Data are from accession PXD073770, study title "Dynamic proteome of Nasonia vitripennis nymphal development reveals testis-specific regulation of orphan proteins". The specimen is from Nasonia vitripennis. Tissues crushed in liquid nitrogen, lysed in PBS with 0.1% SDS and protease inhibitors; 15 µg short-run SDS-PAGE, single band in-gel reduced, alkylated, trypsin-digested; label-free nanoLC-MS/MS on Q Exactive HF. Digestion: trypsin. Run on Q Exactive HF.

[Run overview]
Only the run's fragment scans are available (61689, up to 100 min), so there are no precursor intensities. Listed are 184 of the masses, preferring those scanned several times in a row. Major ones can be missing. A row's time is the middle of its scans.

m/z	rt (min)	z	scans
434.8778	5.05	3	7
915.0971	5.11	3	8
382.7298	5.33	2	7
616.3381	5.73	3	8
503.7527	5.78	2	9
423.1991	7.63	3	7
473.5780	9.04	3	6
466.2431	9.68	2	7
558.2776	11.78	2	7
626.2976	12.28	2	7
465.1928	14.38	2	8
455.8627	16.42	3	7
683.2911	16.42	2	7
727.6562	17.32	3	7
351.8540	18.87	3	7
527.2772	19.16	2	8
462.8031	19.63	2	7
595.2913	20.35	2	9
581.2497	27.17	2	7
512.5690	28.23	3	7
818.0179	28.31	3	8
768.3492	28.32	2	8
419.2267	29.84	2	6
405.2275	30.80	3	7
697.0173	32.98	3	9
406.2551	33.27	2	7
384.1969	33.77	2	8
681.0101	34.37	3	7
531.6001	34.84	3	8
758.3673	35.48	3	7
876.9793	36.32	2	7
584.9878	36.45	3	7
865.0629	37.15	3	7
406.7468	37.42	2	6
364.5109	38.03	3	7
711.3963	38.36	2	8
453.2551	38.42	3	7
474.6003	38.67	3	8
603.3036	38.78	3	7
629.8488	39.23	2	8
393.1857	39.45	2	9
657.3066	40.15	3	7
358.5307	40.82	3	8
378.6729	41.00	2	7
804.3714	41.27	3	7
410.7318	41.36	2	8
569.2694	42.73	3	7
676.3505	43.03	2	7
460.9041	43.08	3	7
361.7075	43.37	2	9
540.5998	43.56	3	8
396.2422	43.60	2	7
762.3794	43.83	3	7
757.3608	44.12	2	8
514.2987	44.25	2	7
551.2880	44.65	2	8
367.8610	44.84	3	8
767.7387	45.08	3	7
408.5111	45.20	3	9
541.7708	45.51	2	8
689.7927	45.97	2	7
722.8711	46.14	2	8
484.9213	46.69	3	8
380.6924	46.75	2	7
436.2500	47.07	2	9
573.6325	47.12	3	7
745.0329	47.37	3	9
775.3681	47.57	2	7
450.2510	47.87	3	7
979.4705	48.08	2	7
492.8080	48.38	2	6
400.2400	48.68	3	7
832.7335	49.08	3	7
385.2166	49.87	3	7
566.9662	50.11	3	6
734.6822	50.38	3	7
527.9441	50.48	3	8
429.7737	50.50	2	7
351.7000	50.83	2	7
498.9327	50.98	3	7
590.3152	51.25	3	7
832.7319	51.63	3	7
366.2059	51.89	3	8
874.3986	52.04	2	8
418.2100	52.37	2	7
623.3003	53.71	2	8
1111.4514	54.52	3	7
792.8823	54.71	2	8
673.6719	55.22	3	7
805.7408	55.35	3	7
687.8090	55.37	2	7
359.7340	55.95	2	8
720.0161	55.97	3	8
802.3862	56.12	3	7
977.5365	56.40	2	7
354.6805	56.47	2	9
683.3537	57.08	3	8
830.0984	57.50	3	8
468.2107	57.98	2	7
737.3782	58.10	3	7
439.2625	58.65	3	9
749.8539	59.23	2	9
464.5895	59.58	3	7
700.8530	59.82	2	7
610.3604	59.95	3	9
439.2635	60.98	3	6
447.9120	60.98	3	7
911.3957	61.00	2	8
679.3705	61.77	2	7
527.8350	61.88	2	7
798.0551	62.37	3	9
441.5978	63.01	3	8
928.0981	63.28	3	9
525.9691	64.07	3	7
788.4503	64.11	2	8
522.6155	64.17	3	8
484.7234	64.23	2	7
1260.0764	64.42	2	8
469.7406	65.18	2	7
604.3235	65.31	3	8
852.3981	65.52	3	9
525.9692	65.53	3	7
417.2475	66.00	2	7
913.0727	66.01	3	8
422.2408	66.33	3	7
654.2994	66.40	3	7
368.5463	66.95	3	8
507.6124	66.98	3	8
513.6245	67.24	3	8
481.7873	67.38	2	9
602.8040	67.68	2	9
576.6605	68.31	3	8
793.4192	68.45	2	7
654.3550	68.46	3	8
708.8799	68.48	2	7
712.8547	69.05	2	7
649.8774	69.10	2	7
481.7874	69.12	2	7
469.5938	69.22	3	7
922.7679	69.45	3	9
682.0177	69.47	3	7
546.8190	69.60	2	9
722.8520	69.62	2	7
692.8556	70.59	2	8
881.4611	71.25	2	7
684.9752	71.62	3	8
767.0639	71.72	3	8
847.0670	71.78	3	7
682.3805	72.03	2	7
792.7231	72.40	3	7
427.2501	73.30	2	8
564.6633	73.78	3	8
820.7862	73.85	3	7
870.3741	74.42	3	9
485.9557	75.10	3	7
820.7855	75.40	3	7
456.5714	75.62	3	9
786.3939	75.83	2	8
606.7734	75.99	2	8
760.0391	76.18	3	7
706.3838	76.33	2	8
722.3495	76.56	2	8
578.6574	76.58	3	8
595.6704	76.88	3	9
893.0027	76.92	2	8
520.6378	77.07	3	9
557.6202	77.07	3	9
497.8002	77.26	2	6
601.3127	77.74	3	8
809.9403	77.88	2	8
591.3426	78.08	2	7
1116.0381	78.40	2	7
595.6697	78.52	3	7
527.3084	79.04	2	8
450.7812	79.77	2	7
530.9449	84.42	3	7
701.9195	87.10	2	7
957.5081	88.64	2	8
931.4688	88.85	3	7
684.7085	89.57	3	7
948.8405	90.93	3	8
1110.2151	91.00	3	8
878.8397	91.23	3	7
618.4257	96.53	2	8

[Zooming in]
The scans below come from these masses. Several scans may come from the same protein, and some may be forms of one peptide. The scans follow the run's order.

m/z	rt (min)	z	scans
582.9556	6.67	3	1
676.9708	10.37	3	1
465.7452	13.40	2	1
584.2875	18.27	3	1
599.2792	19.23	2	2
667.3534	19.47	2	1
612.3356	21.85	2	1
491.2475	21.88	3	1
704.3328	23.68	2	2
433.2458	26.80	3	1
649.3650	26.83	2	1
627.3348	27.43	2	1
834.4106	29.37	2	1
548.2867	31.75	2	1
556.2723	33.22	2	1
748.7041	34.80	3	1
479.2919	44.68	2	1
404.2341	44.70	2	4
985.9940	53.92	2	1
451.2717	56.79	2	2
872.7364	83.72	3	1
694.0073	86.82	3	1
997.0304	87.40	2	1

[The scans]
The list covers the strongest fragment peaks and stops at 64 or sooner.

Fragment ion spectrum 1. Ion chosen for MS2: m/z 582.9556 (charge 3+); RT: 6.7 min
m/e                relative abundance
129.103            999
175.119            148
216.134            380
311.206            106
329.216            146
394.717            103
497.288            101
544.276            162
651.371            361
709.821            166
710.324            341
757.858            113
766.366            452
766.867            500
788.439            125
Peptide call: SKLSEDSPDHPKNHR
P(correct): 90%
Peaks accounted for: y1 175.119; b2 216.134; b3-H2O 311.206; b3 329.216; y6++ 394.717; y9++ 544.276; y5 651.371; y12++ 709.821; y13-NH3++ 757.858; y13++ 766.366; y13++ isotope 766.867; y6 788.439

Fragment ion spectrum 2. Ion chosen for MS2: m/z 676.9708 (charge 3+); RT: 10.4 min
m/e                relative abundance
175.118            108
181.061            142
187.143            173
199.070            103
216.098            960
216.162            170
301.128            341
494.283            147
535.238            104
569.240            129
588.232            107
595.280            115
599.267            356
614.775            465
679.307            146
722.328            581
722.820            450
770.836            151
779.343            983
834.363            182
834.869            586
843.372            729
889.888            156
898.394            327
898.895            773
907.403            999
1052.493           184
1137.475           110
Peptide call: SQQQNSQSTSSEQDYRR
P(correct): 90%
Peaks accounted for: y1 175.118; b2-NH3 199.070; b2 216.098; y3 494.283; y10++ 614.775; y12++ 722.328; y13-NH3++ 770.836; y13++ 779.343; y14-H2O++ 834.363; y14-NH3++ 834.869; y14++ 843.372; y15-H2O++ 898.394; y15-NH3++ 898.895; y15++ 907.403

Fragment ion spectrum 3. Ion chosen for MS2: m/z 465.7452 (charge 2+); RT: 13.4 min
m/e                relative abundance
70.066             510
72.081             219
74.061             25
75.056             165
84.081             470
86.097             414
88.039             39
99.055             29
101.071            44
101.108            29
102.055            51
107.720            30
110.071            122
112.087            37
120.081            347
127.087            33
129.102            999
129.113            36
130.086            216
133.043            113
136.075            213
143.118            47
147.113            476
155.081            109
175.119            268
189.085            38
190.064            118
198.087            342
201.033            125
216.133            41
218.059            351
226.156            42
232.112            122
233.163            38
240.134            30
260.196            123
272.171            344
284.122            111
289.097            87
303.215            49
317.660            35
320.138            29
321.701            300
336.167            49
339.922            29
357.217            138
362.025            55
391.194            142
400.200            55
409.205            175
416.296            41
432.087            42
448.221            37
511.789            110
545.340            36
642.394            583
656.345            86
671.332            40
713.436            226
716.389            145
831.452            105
Peptide call: GC[Carbamidomethyl]APELKR
P(correct): 99%
Peaks accounted for: imm. P 70.066; imm. K-NH3 84.081; imm. L/I 86.097; imm. K 101.108; imm. E 102.055; imm. R-NH3 112.087; imm. R 129.113; imm. C(cam) 133.043; y1 175.119; a2 190.064; b2 218.059; b3 289.097; y2 303.215; y5++ 321.701; y6++ 357.217; y3 416.296; y4 545.340; y5 642.394; y6 713.436

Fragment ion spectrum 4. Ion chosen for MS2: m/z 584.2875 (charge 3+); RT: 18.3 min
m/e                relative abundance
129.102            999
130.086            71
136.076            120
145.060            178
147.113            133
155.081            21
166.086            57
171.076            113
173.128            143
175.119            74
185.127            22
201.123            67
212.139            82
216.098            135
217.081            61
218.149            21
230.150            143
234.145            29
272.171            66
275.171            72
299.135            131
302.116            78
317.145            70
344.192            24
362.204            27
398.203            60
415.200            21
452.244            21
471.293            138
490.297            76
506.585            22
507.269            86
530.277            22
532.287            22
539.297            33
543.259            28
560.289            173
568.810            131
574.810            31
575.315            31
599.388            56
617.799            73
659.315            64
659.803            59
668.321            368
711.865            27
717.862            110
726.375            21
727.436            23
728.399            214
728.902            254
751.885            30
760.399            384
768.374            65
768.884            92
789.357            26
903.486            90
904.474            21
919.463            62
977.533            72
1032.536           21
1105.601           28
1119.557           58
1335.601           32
Peptide call: SGATVTDSEGNEIKQSK
P(correct): 99%
Peaks accounted for: y1-H2O 129.102; y1-NH3 130.086; b2 145.060; y1 147.113; b3 216.098; y2 234.145; b4-H2O 299.135; b4 317.145; y3-H2O 344.192; y3 362.204; b5-H2O 398.203; y8++ 452.244; y4 490.297; y10++ 560.289; y11++ 617.799; y12-H2O++ 659.315; y12-NH3++ 659.803; y12++ 668.321; y13++ 717.862; y14++ 768.374; y8 903.486; y9 1032.536; y10 1119.557
Likely co-fragmented peptide: TKPGM[Oxidation]LQSYQKPVGAK, charge 3, m/z 583.65; its peaks: y2 218.149; b2 230.150; y3 275.171; y5 471.293; y6 599.388; y10 1105.601

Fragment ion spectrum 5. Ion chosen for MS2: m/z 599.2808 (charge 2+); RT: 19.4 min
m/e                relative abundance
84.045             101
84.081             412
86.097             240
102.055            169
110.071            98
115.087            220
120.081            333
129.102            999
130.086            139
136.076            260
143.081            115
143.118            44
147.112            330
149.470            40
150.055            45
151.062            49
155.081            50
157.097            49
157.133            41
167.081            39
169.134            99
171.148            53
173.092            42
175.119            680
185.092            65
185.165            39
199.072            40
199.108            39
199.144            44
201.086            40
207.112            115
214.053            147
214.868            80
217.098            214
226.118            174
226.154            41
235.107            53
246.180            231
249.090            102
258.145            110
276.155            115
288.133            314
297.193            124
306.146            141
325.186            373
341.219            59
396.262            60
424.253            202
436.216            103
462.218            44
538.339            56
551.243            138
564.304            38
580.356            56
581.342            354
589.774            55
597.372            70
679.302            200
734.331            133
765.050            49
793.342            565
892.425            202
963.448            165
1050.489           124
Peptide call: FSAVNQDSSSR
P(correct): 99%
Peaks accounted for: imm. Q-NH3 84.045; imm. F 120.081; y1 175.119; a2 207.112; b2-H2O 217.098; b2 235.107; int. SAV 258.145; b3-H2O 288.133; b3 306.146; y4 436.216; y5 551.243; y6 679.302; y7 793.342; y8 892.425; y9 963.448; y10 1050.489

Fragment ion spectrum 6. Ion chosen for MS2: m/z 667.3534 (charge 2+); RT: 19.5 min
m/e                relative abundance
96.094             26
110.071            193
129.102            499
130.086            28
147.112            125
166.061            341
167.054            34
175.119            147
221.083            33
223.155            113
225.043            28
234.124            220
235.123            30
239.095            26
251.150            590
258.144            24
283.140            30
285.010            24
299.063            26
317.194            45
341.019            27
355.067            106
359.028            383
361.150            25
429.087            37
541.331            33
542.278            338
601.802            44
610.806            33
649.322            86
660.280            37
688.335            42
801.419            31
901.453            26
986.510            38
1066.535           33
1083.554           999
Peptide call: IHPGQIQQDAAR
P(correct): 99%
Peaks accounted for: imm. H 110.071; y1 175.119; a2 223.155; b2 251.150; int. PGQ 283.140; y3 317.194; y10++ 542.278; y11-H2O++ 601.802; y11++ 610.806; y6 688.335; y7 801.419; y9 986.510; y10-NH3 1066.535; y10 1083.554

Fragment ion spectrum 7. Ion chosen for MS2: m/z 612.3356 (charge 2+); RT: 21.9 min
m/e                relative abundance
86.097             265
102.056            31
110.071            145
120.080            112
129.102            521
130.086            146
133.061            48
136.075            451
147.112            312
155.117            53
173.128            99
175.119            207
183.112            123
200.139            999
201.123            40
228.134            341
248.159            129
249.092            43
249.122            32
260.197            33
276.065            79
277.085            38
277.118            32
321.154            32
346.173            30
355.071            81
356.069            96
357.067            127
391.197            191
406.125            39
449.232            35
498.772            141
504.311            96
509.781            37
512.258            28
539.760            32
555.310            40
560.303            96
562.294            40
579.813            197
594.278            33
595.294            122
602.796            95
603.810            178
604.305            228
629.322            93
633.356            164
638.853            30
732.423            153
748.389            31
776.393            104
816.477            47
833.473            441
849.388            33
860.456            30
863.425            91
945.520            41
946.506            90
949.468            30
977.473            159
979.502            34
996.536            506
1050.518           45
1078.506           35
Peptide call: NLYTVETQKK
P(correct): 99%
Peaks accounted for: imm. L/I 86.097; imm. E 102.056; y1-H2O 129.102; y1-NH3 130.086; imm. Y 136.075; y1 147.112; int. TV-CO 173.128; int. TV-H2O 183.112; a2 200.139; int. TV 201.123; b2 228.134; b3 391.197; y8++ 498.772; y4 504.311; y9++ 555.310; y5 633.356; y6 732.423; y7 833.473; b8 949.468; y8-NH3 979.502; y8 996.536
Likely co-fragmented peptide: RTEEIFSNTK, charge 2, m/z 612.81; its peaks: y2 248.159; y4 449.232; b5 629.322; b6 776.393; b7 863.425; b8 977.473

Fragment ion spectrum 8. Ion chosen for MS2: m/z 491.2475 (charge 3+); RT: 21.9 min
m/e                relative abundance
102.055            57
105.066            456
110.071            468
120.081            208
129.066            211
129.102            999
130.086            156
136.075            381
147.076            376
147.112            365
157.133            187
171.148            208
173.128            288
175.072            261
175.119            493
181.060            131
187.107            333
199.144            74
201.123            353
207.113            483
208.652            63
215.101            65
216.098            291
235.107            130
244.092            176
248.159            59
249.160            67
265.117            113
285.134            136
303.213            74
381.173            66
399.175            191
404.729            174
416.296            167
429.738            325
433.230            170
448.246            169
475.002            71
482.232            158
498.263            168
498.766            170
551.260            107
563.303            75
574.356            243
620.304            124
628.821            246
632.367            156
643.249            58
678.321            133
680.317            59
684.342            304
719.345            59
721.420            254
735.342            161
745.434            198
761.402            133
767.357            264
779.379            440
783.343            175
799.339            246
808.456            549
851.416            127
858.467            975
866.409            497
Peptide call: SQNFHPETDLKR
P(correct): 99%
Peaks accounted for: imm. E 102.055; imm. H 110.071; imm. F 120.081; y1 175.119; y3++ 208.652; b2 216.098; y2 303.213; int. NFH 399.175; y3 416.296; y7++ 429.738; y8++ 498.263; y8++ isotope 498.766; y10-NH3++ 620.304; y10++ 628.821; y5 632.367; y11-NH3++ 684.342; y7 858.467

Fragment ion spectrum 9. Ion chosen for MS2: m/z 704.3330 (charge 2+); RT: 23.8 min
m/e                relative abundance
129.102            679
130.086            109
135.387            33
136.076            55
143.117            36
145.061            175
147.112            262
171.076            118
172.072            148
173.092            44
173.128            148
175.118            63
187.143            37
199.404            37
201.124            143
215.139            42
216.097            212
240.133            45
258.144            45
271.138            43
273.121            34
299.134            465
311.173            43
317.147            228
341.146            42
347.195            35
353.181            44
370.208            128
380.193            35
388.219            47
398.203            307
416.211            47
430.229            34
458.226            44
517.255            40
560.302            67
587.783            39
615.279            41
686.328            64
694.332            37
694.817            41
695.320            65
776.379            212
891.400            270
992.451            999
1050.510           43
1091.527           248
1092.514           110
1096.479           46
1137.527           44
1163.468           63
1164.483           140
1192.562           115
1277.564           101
Compared with scan 4, the neutral mass is about 343.19 Da lighter. Recurring here: that scan's b2, b3, b4 and y1. Shifted by that mass: that scan's y8 to 560.302 (y5 here), y10 to 776.379 (y7 here).
Peptide call: SGATVTDSEGNEIK
P(correct): 99%
Peaks accounted for: y1-H2O 129.102; y1-NH3 130.086; b2 145.061; y1 147.112; int. GN 172.072; int. AT 173.092; int. TV-CO 173.128; int. TV 201.124; b3 216.097; b4-H2O 299.134; b4 317.147; a5 388.219; b5-H2O 398.203; b5 416.211; b6 517.255; y5 560.302; y11-H2O++ 587.783; p-H2O++ 695.320; y7 776.379; y8 891.400; y9 992.451; y10 1091.527; y11 1192.562

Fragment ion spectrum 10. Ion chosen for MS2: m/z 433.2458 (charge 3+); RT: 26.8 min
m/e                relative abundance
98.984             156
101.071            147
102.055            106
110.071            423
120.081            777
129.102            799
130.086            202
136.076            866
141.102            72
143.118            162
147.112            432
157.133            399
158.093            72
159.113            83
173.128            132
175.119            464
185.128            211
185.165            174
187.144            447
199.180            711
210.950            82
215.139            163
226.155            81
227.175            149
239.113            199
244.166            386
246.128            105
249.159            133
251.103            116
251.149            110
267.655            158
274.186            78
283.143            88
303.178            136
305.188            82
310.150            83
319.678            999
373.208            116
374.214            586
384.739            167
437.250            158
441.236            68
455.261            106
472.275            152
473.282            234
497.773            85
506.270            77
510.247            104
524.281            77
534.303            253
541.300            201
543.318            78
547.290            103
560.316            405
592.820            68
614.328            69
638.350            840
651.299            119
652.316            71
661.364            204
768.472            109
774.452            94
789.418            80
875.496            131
Peptide call: LATHTLTSVAQR
P(correct): 99%
Peaks accounted for: imm. Q 101.071; imm. H 110.071; a2 157.133; y1-NH3 158.093; y1 175.119; b2 185.128; y2 303.178; int. ATH 310.150; y3 374.214; y4 473.282; y9-H2O++ 497.773; b5-H2O 506.270; b5 524.281; y5 560.316; y11++ 592.820; y6 661.364; y7 774.452; y8 875.496

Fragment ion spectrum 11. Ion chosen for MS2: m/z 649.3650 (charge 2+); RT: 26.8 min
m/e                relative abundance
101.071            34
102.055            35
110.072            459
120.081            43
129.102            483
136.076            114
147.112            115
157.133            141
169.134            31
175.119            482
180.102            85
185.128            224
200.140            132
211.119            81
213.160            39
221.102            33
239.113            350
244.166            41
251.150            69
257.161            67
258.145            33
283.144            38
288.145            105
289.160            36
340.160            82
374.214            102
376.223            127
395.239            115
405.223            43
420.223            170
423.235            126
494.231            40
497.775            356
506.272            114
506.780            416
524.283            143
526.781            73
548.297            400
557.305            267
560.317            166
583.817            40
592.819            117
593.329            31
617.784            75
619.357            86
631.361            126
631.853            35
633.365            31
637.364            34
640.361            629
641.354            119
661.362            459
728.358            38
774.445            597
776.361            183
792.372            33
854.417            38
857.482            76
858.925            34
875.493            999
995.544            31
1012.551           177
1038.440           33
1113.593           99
The same neutral mass as scan 10, at another charge and at about the same time. Recurring here: scan 10's b5, y1, y3, y5, y6, y7, y8 and y11++.
Peptide call: LATHTLTSVAQR
P(correct): 99%
Peaks accounted for: imm. Q 101.071; imm. H 110.072; a2 157.133; y1 175.119; b2 185.128; int. TH-CO 211.119; int. TH-H2O 221.102; int. TH 239.113; int. SVA 258.145; int. THT 340.160; y3 374.214; a4 395.239; b4-H2O 405.223; b4 423.235; y9-H2O++ 497.775; b5-H2O 506.272; y9++ 506.780; b5 524.283; y10-H2O++ 548.297; y10++ 557.305; y5 560.317; y11-H2O++ 583.817; y11++ 592.819; b6-H2O 619.357; b6 637.364; p-H2O++ 640.361; y6 661.362; y7 774.445; y8-H2O 857.482; y8 875.493; b10 995.544; y9 1012.551; y10 1113.593

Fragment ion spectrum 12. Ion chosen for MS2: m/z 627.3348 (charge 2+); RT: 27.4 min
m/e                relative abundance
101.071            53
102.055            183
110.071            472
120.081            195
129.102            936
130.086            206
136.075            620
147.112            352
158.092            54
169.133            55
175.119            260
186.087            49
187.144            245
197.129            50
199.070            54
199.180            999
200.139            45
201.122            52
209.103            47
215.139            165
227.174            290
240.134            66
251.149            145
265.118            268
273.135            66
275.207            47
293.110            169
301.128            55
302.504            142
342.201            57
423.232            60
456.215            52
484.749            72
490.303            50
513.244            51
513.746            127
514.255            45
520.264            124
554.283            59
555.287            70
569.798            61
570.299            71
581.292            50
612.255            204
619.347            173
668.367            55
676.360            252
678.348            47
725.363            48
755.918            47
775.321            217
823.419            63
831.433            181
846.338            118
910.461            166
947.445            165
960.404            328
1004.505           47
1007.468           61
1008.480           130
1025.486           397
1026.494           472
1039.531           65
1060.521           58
Peptide call: TLAHYLVGHDK
P(correct): 99%
Peaks accounted for: imm. H 110.071; y1-H2O 129.102; y1-NH3 130.086; imm. Y 136.075; y1 147.112; a2 187.144; b2-H2O 197.129; b2 215.139; b4 423.232; y4 456.215; y8++ 484.749; y9++ 520.264; b10++ 554.283; y5 555.287; y6 668.367; y7 831.433; y9 1039.531

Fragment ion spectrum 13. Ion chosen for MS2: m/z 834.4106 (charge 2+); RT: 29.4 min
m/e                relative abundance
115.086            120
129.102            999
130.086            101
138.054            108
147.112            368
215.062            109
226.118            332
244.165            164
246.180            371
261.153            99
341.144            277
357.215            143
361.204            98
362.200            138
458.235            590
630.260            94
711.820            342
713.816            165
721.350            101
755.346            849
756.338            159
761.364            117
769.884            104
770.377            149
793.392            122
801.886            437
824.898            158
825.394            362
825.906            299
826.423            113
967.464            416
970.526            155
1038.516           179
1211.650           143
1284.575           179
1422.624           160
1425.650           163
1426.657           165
Peptide call: KIDSFGKDDVSDDVK
P(correct): 90%
Peaks accounted for: y1-H2O 129.102; y1-NH3 130.086; y1 147.112; y2 246.180; b3 357.215; y3 361.204; b13++ 711.820; y13++ 713.816; b14++ 761.364; y14++ 770.377; p-H2O++ 825.394; p-NH3++ 825.906; b13 1422.624; y13 1426.657

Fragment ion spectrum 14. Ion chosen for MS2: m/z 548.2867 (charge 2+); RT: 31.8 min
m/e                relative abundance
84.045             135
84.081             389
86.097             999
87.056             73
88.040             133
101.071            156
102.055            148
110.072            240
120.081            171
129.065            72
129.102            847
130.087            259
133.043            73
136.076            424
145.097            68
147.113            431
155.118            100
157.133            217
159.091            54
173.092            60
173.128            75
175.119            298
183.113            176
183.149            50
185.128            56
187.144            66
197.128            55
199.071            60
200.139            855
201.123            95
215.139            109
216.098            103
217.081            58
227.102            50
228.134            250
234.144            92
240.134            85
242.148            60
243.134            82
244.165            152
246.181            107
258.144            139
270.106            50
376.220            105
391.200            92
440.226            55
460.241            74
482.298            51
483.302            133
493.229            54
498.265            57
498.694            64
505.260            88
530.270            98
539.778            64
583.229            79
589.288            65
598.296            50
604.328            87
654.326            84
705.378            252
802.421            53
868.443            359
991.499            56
Against scan 7, this peptide measures about 128.10 Da lighter. Recurring here: scan 7's b2, b3 and y1. Shifted by that mass: scan 7's y4 to 376.220 (y3 here), y5 to 505.260 (y4 here), y6 to 604.328 (y5 here), y7 to 705.378 (y6 here), y8 to 868.443 (y7 here).
Peptide call: NLYTVETQK
P(correct): 99%
Peaks accounted for: imm. E-H2O 84.045; imm. K-NH3 84.081; imm. L/I 86.097; a1 87.056; imm. Q 101.071; imm. E 102.055; y1-H2O 129.102; y1-NH3 130.087; imm. Y 136.076; y1 147.113; int. TV-CO 173.128; int. TV-H2O 183.113; a2 200.139; int. TV 201.123; b2 228.134; y2-NH3 258.144; y3 376.220; b3 391.200; int. YTVE 493.229; y4 505.260; p-NH3++ 539.778; y5 604.328; y6 705.378; y7 868.443

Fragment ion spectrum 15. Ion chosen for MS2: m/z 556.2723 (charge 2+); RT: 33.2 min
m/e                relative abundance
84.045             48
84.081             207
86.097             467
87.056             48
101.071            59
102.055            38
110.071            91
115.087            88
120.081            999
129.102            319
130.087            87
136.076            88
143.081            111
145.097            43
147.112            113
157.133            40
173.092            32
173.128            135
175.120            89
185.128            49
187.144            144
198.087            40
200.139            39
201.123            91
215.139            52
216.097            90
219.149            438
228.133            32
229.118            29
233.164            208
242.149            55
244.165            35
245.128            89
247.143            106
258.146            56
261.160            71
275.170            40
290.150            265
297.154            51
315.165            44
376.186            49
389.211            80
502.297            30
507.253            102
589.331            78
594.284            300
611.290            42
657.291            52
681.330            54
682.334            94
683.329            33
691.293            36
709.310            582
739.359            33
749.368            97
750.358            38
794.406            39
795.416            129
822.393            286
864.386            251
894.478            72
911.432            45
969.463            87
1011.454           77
Peptide call: AAFLDSGSTSR
P(correct): 99%
Peaks accounted for: imm. L/I 86.097; a2 115.087; imm. F 120.081; b2 143.081; y1 175.120; int. LD-CO 201.123; int. LD 229.118; int. FL-CO 233.164; int. FL 261.160; b3 290.150; int. FLD 376.186; y5 507.253; y6 594.284; y7-H2O 691.293; y7 709.310; y8 822.393; y9 969.463
Likely co-fragmented peptide: VFDC[Carbamidomethyl]SLNQK, charge 2, m/z 555.77; its peaks: y1 147.112; b2 247.143; y2 275.170; y3 389.211; y4 502.297; y5 589.331; y7 864.386; y8 1011.454

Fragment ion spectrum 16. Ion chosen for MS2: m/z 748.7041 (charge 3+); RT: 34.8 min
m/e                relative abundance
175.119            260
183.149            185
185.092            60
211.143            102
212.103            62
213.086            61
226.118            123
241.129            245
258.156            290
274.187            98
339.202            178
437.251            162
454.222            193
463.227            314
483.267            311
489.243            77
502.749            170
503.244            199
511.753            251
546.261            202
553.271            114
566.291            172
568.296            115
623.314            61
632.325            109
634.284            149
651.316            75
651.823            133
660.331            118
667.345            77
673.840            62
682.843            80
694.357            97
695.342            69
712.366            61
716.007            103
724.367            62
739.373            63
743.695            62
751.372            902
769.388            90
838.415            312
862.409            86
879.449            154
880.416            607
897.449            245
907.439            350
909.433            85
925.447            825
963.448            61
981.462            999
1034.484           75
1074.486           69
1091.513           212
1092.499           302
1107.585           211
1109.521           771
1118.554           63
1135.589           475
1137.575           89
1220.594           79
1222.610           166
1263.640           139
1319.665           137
Peptide call: TRPQPSGNSPIQTEGQEYVR
P(correct): 99%
Peaks accounted for: y1 175.119; int. PI-CO 183.149; int. PS 185.092; int. PI 211.143; int. PQ 226.118; b2-NH3 241.129; b2 258.156; y2 274.187; int. PIQ 339.202; y3 437.251; b9-H2O++ 454.222; b9++ 463.227; b4 483.267; b10-H2O++ 502.749; b10-NH3++ 503.244; b10++ 511.753; y9-H2O++ 546.261; y4 566.291; b11++ 568.296; b12-H2O++ 623.314; b12++ 632.325; y11-NH3++ 651.823; y11++ 660.331; b6 667.345; b13-H2O++ 673.840; b13++ 682.843; y5 694.357; y12-NH3++ 695.342; b7 724.367; y6 751.372; b8 838.415; y7-H2O 862.409; y7 880.416; a9 897.449; b9-H2O 907.439; b9 925.447; y8-H2O 963.448; y8 981.462; y9-H2O 1091.513; y9-NH3 1092.499; a11 1107.585; y9 1109.521; b11-NH3 1118.554; b11 1135.589; y10 1222.610; b12 1263.640; y11 1319.665

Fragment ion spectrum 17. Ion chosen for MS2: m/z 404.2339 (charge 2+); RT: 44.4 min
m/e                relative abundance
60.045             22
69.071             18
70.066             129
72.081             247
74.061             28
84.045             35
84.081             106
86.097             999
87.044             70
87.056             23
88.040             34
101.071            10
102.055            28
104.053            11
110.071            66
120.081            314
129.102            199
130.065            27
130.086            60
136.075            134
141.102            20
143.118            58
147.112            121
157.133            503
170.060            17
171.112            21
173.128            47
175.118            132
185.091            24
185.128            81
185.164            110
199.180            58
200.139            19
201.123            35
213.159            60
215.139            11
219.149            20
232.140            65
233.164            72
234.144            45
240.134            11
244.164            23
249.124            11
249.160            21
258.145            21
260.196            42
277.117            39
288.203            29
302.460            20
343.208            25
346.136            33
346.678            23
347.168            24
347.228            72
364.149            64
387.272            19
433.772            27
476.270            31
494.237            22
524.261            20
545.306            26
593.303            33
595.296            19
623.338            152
Peptide call: AIFESIK
P(correct): 99%
Peaks accounted for: imm. S 60.045; imm. E-H2O 84.045; imm. K-NH3 84.081; imm. L/I 86.097; imm. E 102.055; imm. F 120.081; y1-H2O 129.102; y1-NH3 130.086; y1 147.112; a2 157.133; int. SI-CO 173.128; b2 185.128; int. SI 201.123; int. FE-CO 249.124; y2 260.196; int. FE 277.117; int. FES-H2O 346.136; y3 347.228; int. FES 364.149; y4 476.270; y5 623.338

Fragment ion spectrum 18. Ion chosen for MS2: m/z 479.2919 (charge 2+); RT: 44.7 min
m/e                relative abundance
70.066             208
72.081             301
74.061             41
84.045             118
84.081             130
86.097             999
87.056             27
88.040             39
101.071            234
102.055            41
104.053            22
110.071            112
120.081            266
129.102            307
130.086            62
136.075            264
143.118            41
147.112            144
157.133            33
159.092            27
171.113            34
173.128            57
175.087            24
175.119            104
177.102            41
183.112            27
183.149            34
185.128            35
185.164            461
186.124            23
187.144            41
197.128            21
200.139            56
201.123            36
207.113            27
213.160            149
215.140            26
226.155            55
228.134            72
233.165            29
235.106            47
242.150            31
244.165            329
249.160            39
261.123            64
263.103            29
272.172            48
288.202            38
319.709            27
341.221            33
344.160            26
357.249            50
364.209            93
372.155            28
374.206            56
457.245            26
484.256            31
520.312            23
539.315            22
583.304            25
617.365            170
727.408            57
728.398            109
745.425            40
Peptide call: IVQPYLPK
P(correct): 99%
Peaks accounted for: imm. P 70.066; imm. V 72.081; imm. Q-NH3 84.045; imm. K-NH3 84.081; imm. L/I 86.097; imm. Q 101.071; y1-H2O 129.102; y1-NH3 130.086; imm. Y 136.075; y1 147.112; a2 185.164; int. VQ-CO 200.139; b2 213.160; y2-H2O 226.155; int. VQ 228.134; y2 244.165; int. PY 261.123; b3 341.221; y3 357.249; int. PYL 374.206; y4 520.312; y5 617.365; y6-NH3 728.398; y6 745.425

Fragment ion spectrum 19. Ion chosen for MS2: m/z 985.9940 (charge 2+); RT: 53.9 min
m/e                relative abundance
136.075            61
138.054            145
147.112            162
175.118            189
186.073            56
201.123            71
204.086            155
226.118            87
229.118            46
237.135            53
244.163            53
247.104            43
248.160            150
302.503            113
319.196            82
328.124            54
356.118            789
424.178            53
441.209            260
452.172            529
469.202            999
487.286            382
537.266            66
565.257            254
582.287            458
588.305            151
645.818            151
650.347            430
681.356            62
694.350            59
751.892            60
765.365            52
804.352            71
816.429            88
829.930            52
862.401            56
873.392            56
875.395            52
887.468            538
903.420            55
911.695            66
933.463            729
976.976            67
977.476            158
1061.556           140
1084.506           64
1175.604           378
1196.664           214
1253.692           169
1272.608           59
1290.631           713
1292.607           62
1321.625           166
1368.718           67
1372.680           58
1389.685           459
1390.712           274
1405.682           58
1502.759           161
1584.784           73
Peptide call: EVASTDDGPLVANTAQNLR
P(correct): 90%
Peaks accounted for: y1 175.118; a2 201.123; b2 229.118; y7 816.429; y8 887.468; p-H2O++ 976.976; p-NH3++ 977.476; b11 1084.506; y11 1196.664; y12 1253.692; y13 1368.718; y15 1584.784

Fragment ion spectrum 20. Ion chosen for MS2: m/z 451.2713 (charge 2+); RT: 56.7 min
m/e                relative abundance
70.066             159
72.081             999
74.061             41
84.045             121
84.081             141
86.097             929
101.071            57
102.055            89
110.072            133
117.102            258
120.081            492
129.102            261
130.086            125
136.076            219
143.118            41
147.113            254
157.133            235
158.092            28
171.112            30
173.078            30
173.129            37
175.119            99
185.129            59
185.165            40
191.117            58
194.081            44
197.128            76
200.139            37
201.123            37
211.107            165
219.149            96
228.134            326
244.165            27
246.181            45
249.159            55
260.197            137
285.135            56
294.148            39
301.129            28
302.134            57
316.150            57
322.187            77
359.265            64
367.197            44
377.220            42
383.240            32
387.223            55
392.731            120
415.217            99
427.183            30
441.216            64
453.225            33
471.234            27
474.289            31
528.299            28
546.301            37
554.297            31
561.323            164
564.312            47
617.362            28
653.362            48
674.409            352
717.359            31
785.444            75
Peptide call: VQLSDVLK
P(correct): 99%
Peaks accounted for: imm. V 72.081; imm. Q-NH3 84.045; imm. K-NH3 84.081; imm. L/I 86.097; imm. Q 101.071; y1-H2O 129.102; y1-NH3 130.086; y1 147.113; int. LS-CO 173.129; a2 200.139; int. LS 201.123; b2-NH3 211.107; b2 228.134; y2 260.197; int. SDV 302.134; int. LSD 316.150; y3 359.265; y7-H2O++ 392.731; int. LSDV 415.217; y4 474.289; y5 561.323; y6 674.409; y7-NH3 785.444

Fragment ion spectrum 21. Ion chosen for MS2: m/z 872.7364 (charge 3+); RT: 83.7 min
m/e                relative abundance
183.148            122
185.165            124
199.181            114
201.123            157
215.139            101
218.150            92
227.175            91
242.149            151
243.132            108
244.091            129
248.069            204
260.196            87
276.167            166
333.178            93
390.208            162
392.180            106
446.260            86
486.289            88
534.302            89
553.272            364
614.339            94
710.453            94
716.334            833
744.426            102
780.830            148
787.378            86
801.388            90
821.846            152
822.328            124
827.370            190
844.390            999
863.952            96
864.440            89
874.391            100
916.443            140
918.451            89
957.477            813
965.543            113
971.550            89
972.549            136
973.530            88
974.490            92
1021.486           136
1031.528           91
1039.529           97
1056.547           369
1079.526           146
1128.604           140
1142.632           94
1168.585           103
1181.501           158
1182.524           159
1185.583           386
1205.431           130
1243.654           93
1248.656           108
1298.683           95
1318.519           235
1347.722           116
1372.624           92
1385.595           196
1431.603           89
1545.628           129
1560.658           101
Peptide call: SC[Carbamidomethyl]SFYDSKDDLLEVLQYYNTR
P(correct): 99%
Peaks accounted for: int. LL-CO 199.181; int. LE-CO 215.139; int. LL 227.175; int. LQ 242.149; int. LE 243.132; b2 248.069; y2 276.167; y3 390.208; y4 553.272; y5 716.334; b13++ 780.830; b14-NH3++ 821.846; y6-NH3 827.370; y6 844.390; y7 957.477; y8-NH3 1039.529; y8 1056.547; y9 1185.583; b10 1205.431; y10 1298.683; b11 1318.519; b12 1431.603; b13 1560.658

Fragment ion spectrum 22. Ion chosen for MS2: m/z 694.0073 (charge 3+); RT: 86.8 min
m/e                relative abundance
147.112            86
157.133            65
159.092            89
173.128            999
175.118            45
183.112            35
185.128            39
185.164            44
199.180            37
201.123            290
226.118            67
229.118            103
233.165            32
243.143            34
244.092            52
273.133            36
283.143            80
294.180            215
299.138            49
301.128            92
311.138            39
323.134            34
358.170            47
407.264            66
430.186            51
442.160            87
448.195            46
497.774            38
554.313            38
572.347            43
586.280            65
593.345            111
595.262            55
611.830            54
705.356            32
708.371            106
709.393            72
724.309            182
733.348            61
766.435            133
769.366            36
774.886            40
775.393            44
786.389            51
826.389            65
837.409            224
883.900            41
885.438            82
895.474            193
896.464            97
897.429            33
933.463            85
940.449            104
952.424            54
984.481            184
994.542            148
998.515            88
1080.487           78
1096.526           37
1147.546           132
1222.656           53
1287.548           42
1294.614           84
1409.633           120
Peptide call: SILDNKDFYFEDWLFK
P(correct): 99%
Peaks accounted for: y1 147.112; imm. W 159.092; a2 173.128; b2-H2O 183.112; b2 201.123; int. LD 229.118; int. NK 243.143; int. FY-CO 283.143; y2 294.180; int. FY 311.138; int. DNK 358.170; y3 407.264; y4 593.345; y5 708.371; y11++ 769.366; b7 786.389; y12++ 826.389; y6 837.409; y13++ 883.900; b8 933.463; y14++ 940.449; y7 984.481; b9 1096.526; y8 1147.546; y9 1294.614; y10 1409.633

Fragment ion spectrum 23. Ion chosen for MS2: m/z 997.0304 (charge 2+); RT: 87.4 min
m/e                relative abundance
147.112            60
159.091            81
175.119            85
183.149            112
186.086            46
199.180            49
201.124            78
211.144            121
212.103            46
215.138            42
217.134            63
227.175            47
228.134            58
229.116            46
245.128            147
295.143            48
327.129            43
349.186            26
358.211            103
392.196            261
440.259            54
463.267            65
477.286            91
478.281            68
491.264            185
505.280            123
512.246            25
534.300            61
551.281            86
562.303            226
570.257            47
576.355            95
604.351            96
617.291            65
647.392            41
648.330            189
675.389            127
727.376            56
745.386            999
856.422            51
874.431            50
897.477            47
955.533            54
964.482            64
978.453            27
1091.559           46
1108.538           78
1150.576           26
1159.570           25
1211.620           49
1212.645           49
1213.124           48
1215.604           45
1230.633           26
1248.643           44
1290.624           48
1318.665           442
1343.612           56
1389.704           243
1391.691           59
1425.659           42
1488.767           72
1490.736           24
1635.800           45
Peptide call: LPFFVAPLSFEPPPGYSK
P(correct): 99%
Peaks accounted for: y1 147.112; a2 183.149; int. LS 201.124; b2 211.144; int. PF-CO 217.134; int. PF 245.128; int. FF 295.143; int. PPPG 349.186; b3 358.211; int. PFF 392.196; a4 477.286; int. PFFV 491.264; b4 505.280; int. PPPGY 512.246; y5 551.281; int. PFFVA 562.303; a5 576.355; b5 604.351; a6 647.392; y6 648.330; b6 675.389; y7-H2O 727.376; y7 745.386; y8-H2O 856.422; y8 874.431; y10 1108.538; y12 1318.665; y13 1389.704; y14 1488.767

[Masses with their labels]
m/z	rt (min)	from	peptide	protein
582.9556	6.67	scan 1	SKLSEDSPDHPKNHR	Uncharacterized protein (A0A7M7H9V9)
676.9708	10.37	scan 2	SQQQNSQSTSSEQDYRR	Uncharacterized protein (A0A7M7H9V9)
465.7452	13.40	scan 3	GC[Carbamidomethyl]APELKR	Uncharacterized protein (A0A7M7QVB9)
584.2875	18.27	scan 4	SGATVTDSEGNEIKQSK	Uncharacterized protein (A0A7M7QVB9)
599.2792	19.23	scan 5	FSAVNQDSSSR	Uncharacterized protein (A0A7M7H9V9)
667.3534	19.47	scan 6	IHPGQIQQDAAR	Uncharacterized protein (A0A7M7H9V9)
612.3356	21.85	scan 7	NLYTVETQKK	Uncharacterized protein (A0A7M7QVB9)
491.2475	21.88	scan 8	SQNFHPETDLKR	Uncharacterized protein (A0A7M7H9V9)
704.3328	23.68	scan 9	SGATVTDSEGNEIK	Uncharacterized protein (A0A7M7QVB9)
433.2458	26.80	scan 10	LATHTLTSVAQR	Uncharacterized protein (A0A7M7QVB9)
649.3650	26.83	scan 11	LATHTLTSVAQR	Uncharacterized protein (A0A7M7QVB9)
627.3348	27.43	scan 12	TLAHYLVGHDK	Uncharacterized protein (A0A7M7QVB9)
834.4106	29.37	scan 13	KIDSFGKDDVSDDVK	Uncharacterized protein (A0A7M7QVB9)
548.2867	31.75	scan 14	NLYTVETQK	Uncharacterized protein (A0A7M7QVB9)
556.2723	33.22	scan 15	AAFLDSGSTSR	Uncharacterized protein (A0A7M7QVB9)
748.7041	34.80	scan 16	TRPQPSGNSPIQTEGQEYVR	Uncharacterized protein (A0A7M7H9V9)
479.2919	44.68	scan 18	IVQPYLPK	Uncharacterized protein (A0A7M7QVB9)
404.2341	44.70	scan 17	AIFESIK	Uncharacterized protein (A0A7M7H9V9)
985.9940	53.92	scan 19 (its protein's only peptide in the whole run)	EVASTDDGPLVANTAQNLR	S1 motif domain-containing protein (A0A7M7G0Z2) (rests on one peptide)
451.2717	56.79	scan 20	VQLSDVLK	Uncharacterized protein (A0A7M7H9V9)
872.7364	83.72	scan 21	SC[Carbamidomethyl]SFYDSKDDLLEVLQYYNTR	Uncharacterized protein (A0A7M7QVB9)
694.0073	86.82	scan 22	SILDNKDFYFEDWLFK	Uncharacterized protein (A0A7M7QVB9)
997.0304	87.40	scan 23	LPFFVAPLSFEPPPGYSK	Uncharacterized protein (A0A7M7H9V9)

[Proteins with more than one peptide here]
- Scans 1, 2, 5, 6, 8, 16, 17, 20 and 23: 9 peptides of Uncharacterized protein (A0A7M7H9V9). These scans cover residues 172-183, 189-205, 568-575, 632-649, 1353-1363, 1374-1393, 1554-1565, 1970-1984 and 2041-2047 of its 2166 residues.
- Scans 3, 4, 7, 9, 10, 11, 12, 13, 14, 15, 18, 21 and 22: 12 peptides of Uncharacterized protein (107980454, A0A7M7QVB9). These scans cover residues 40-50, 126-136, 341-356, 418-438, 544-551, 596-605, 610-626, 771-778, 826-837 and 953-967 of its 1223 residues.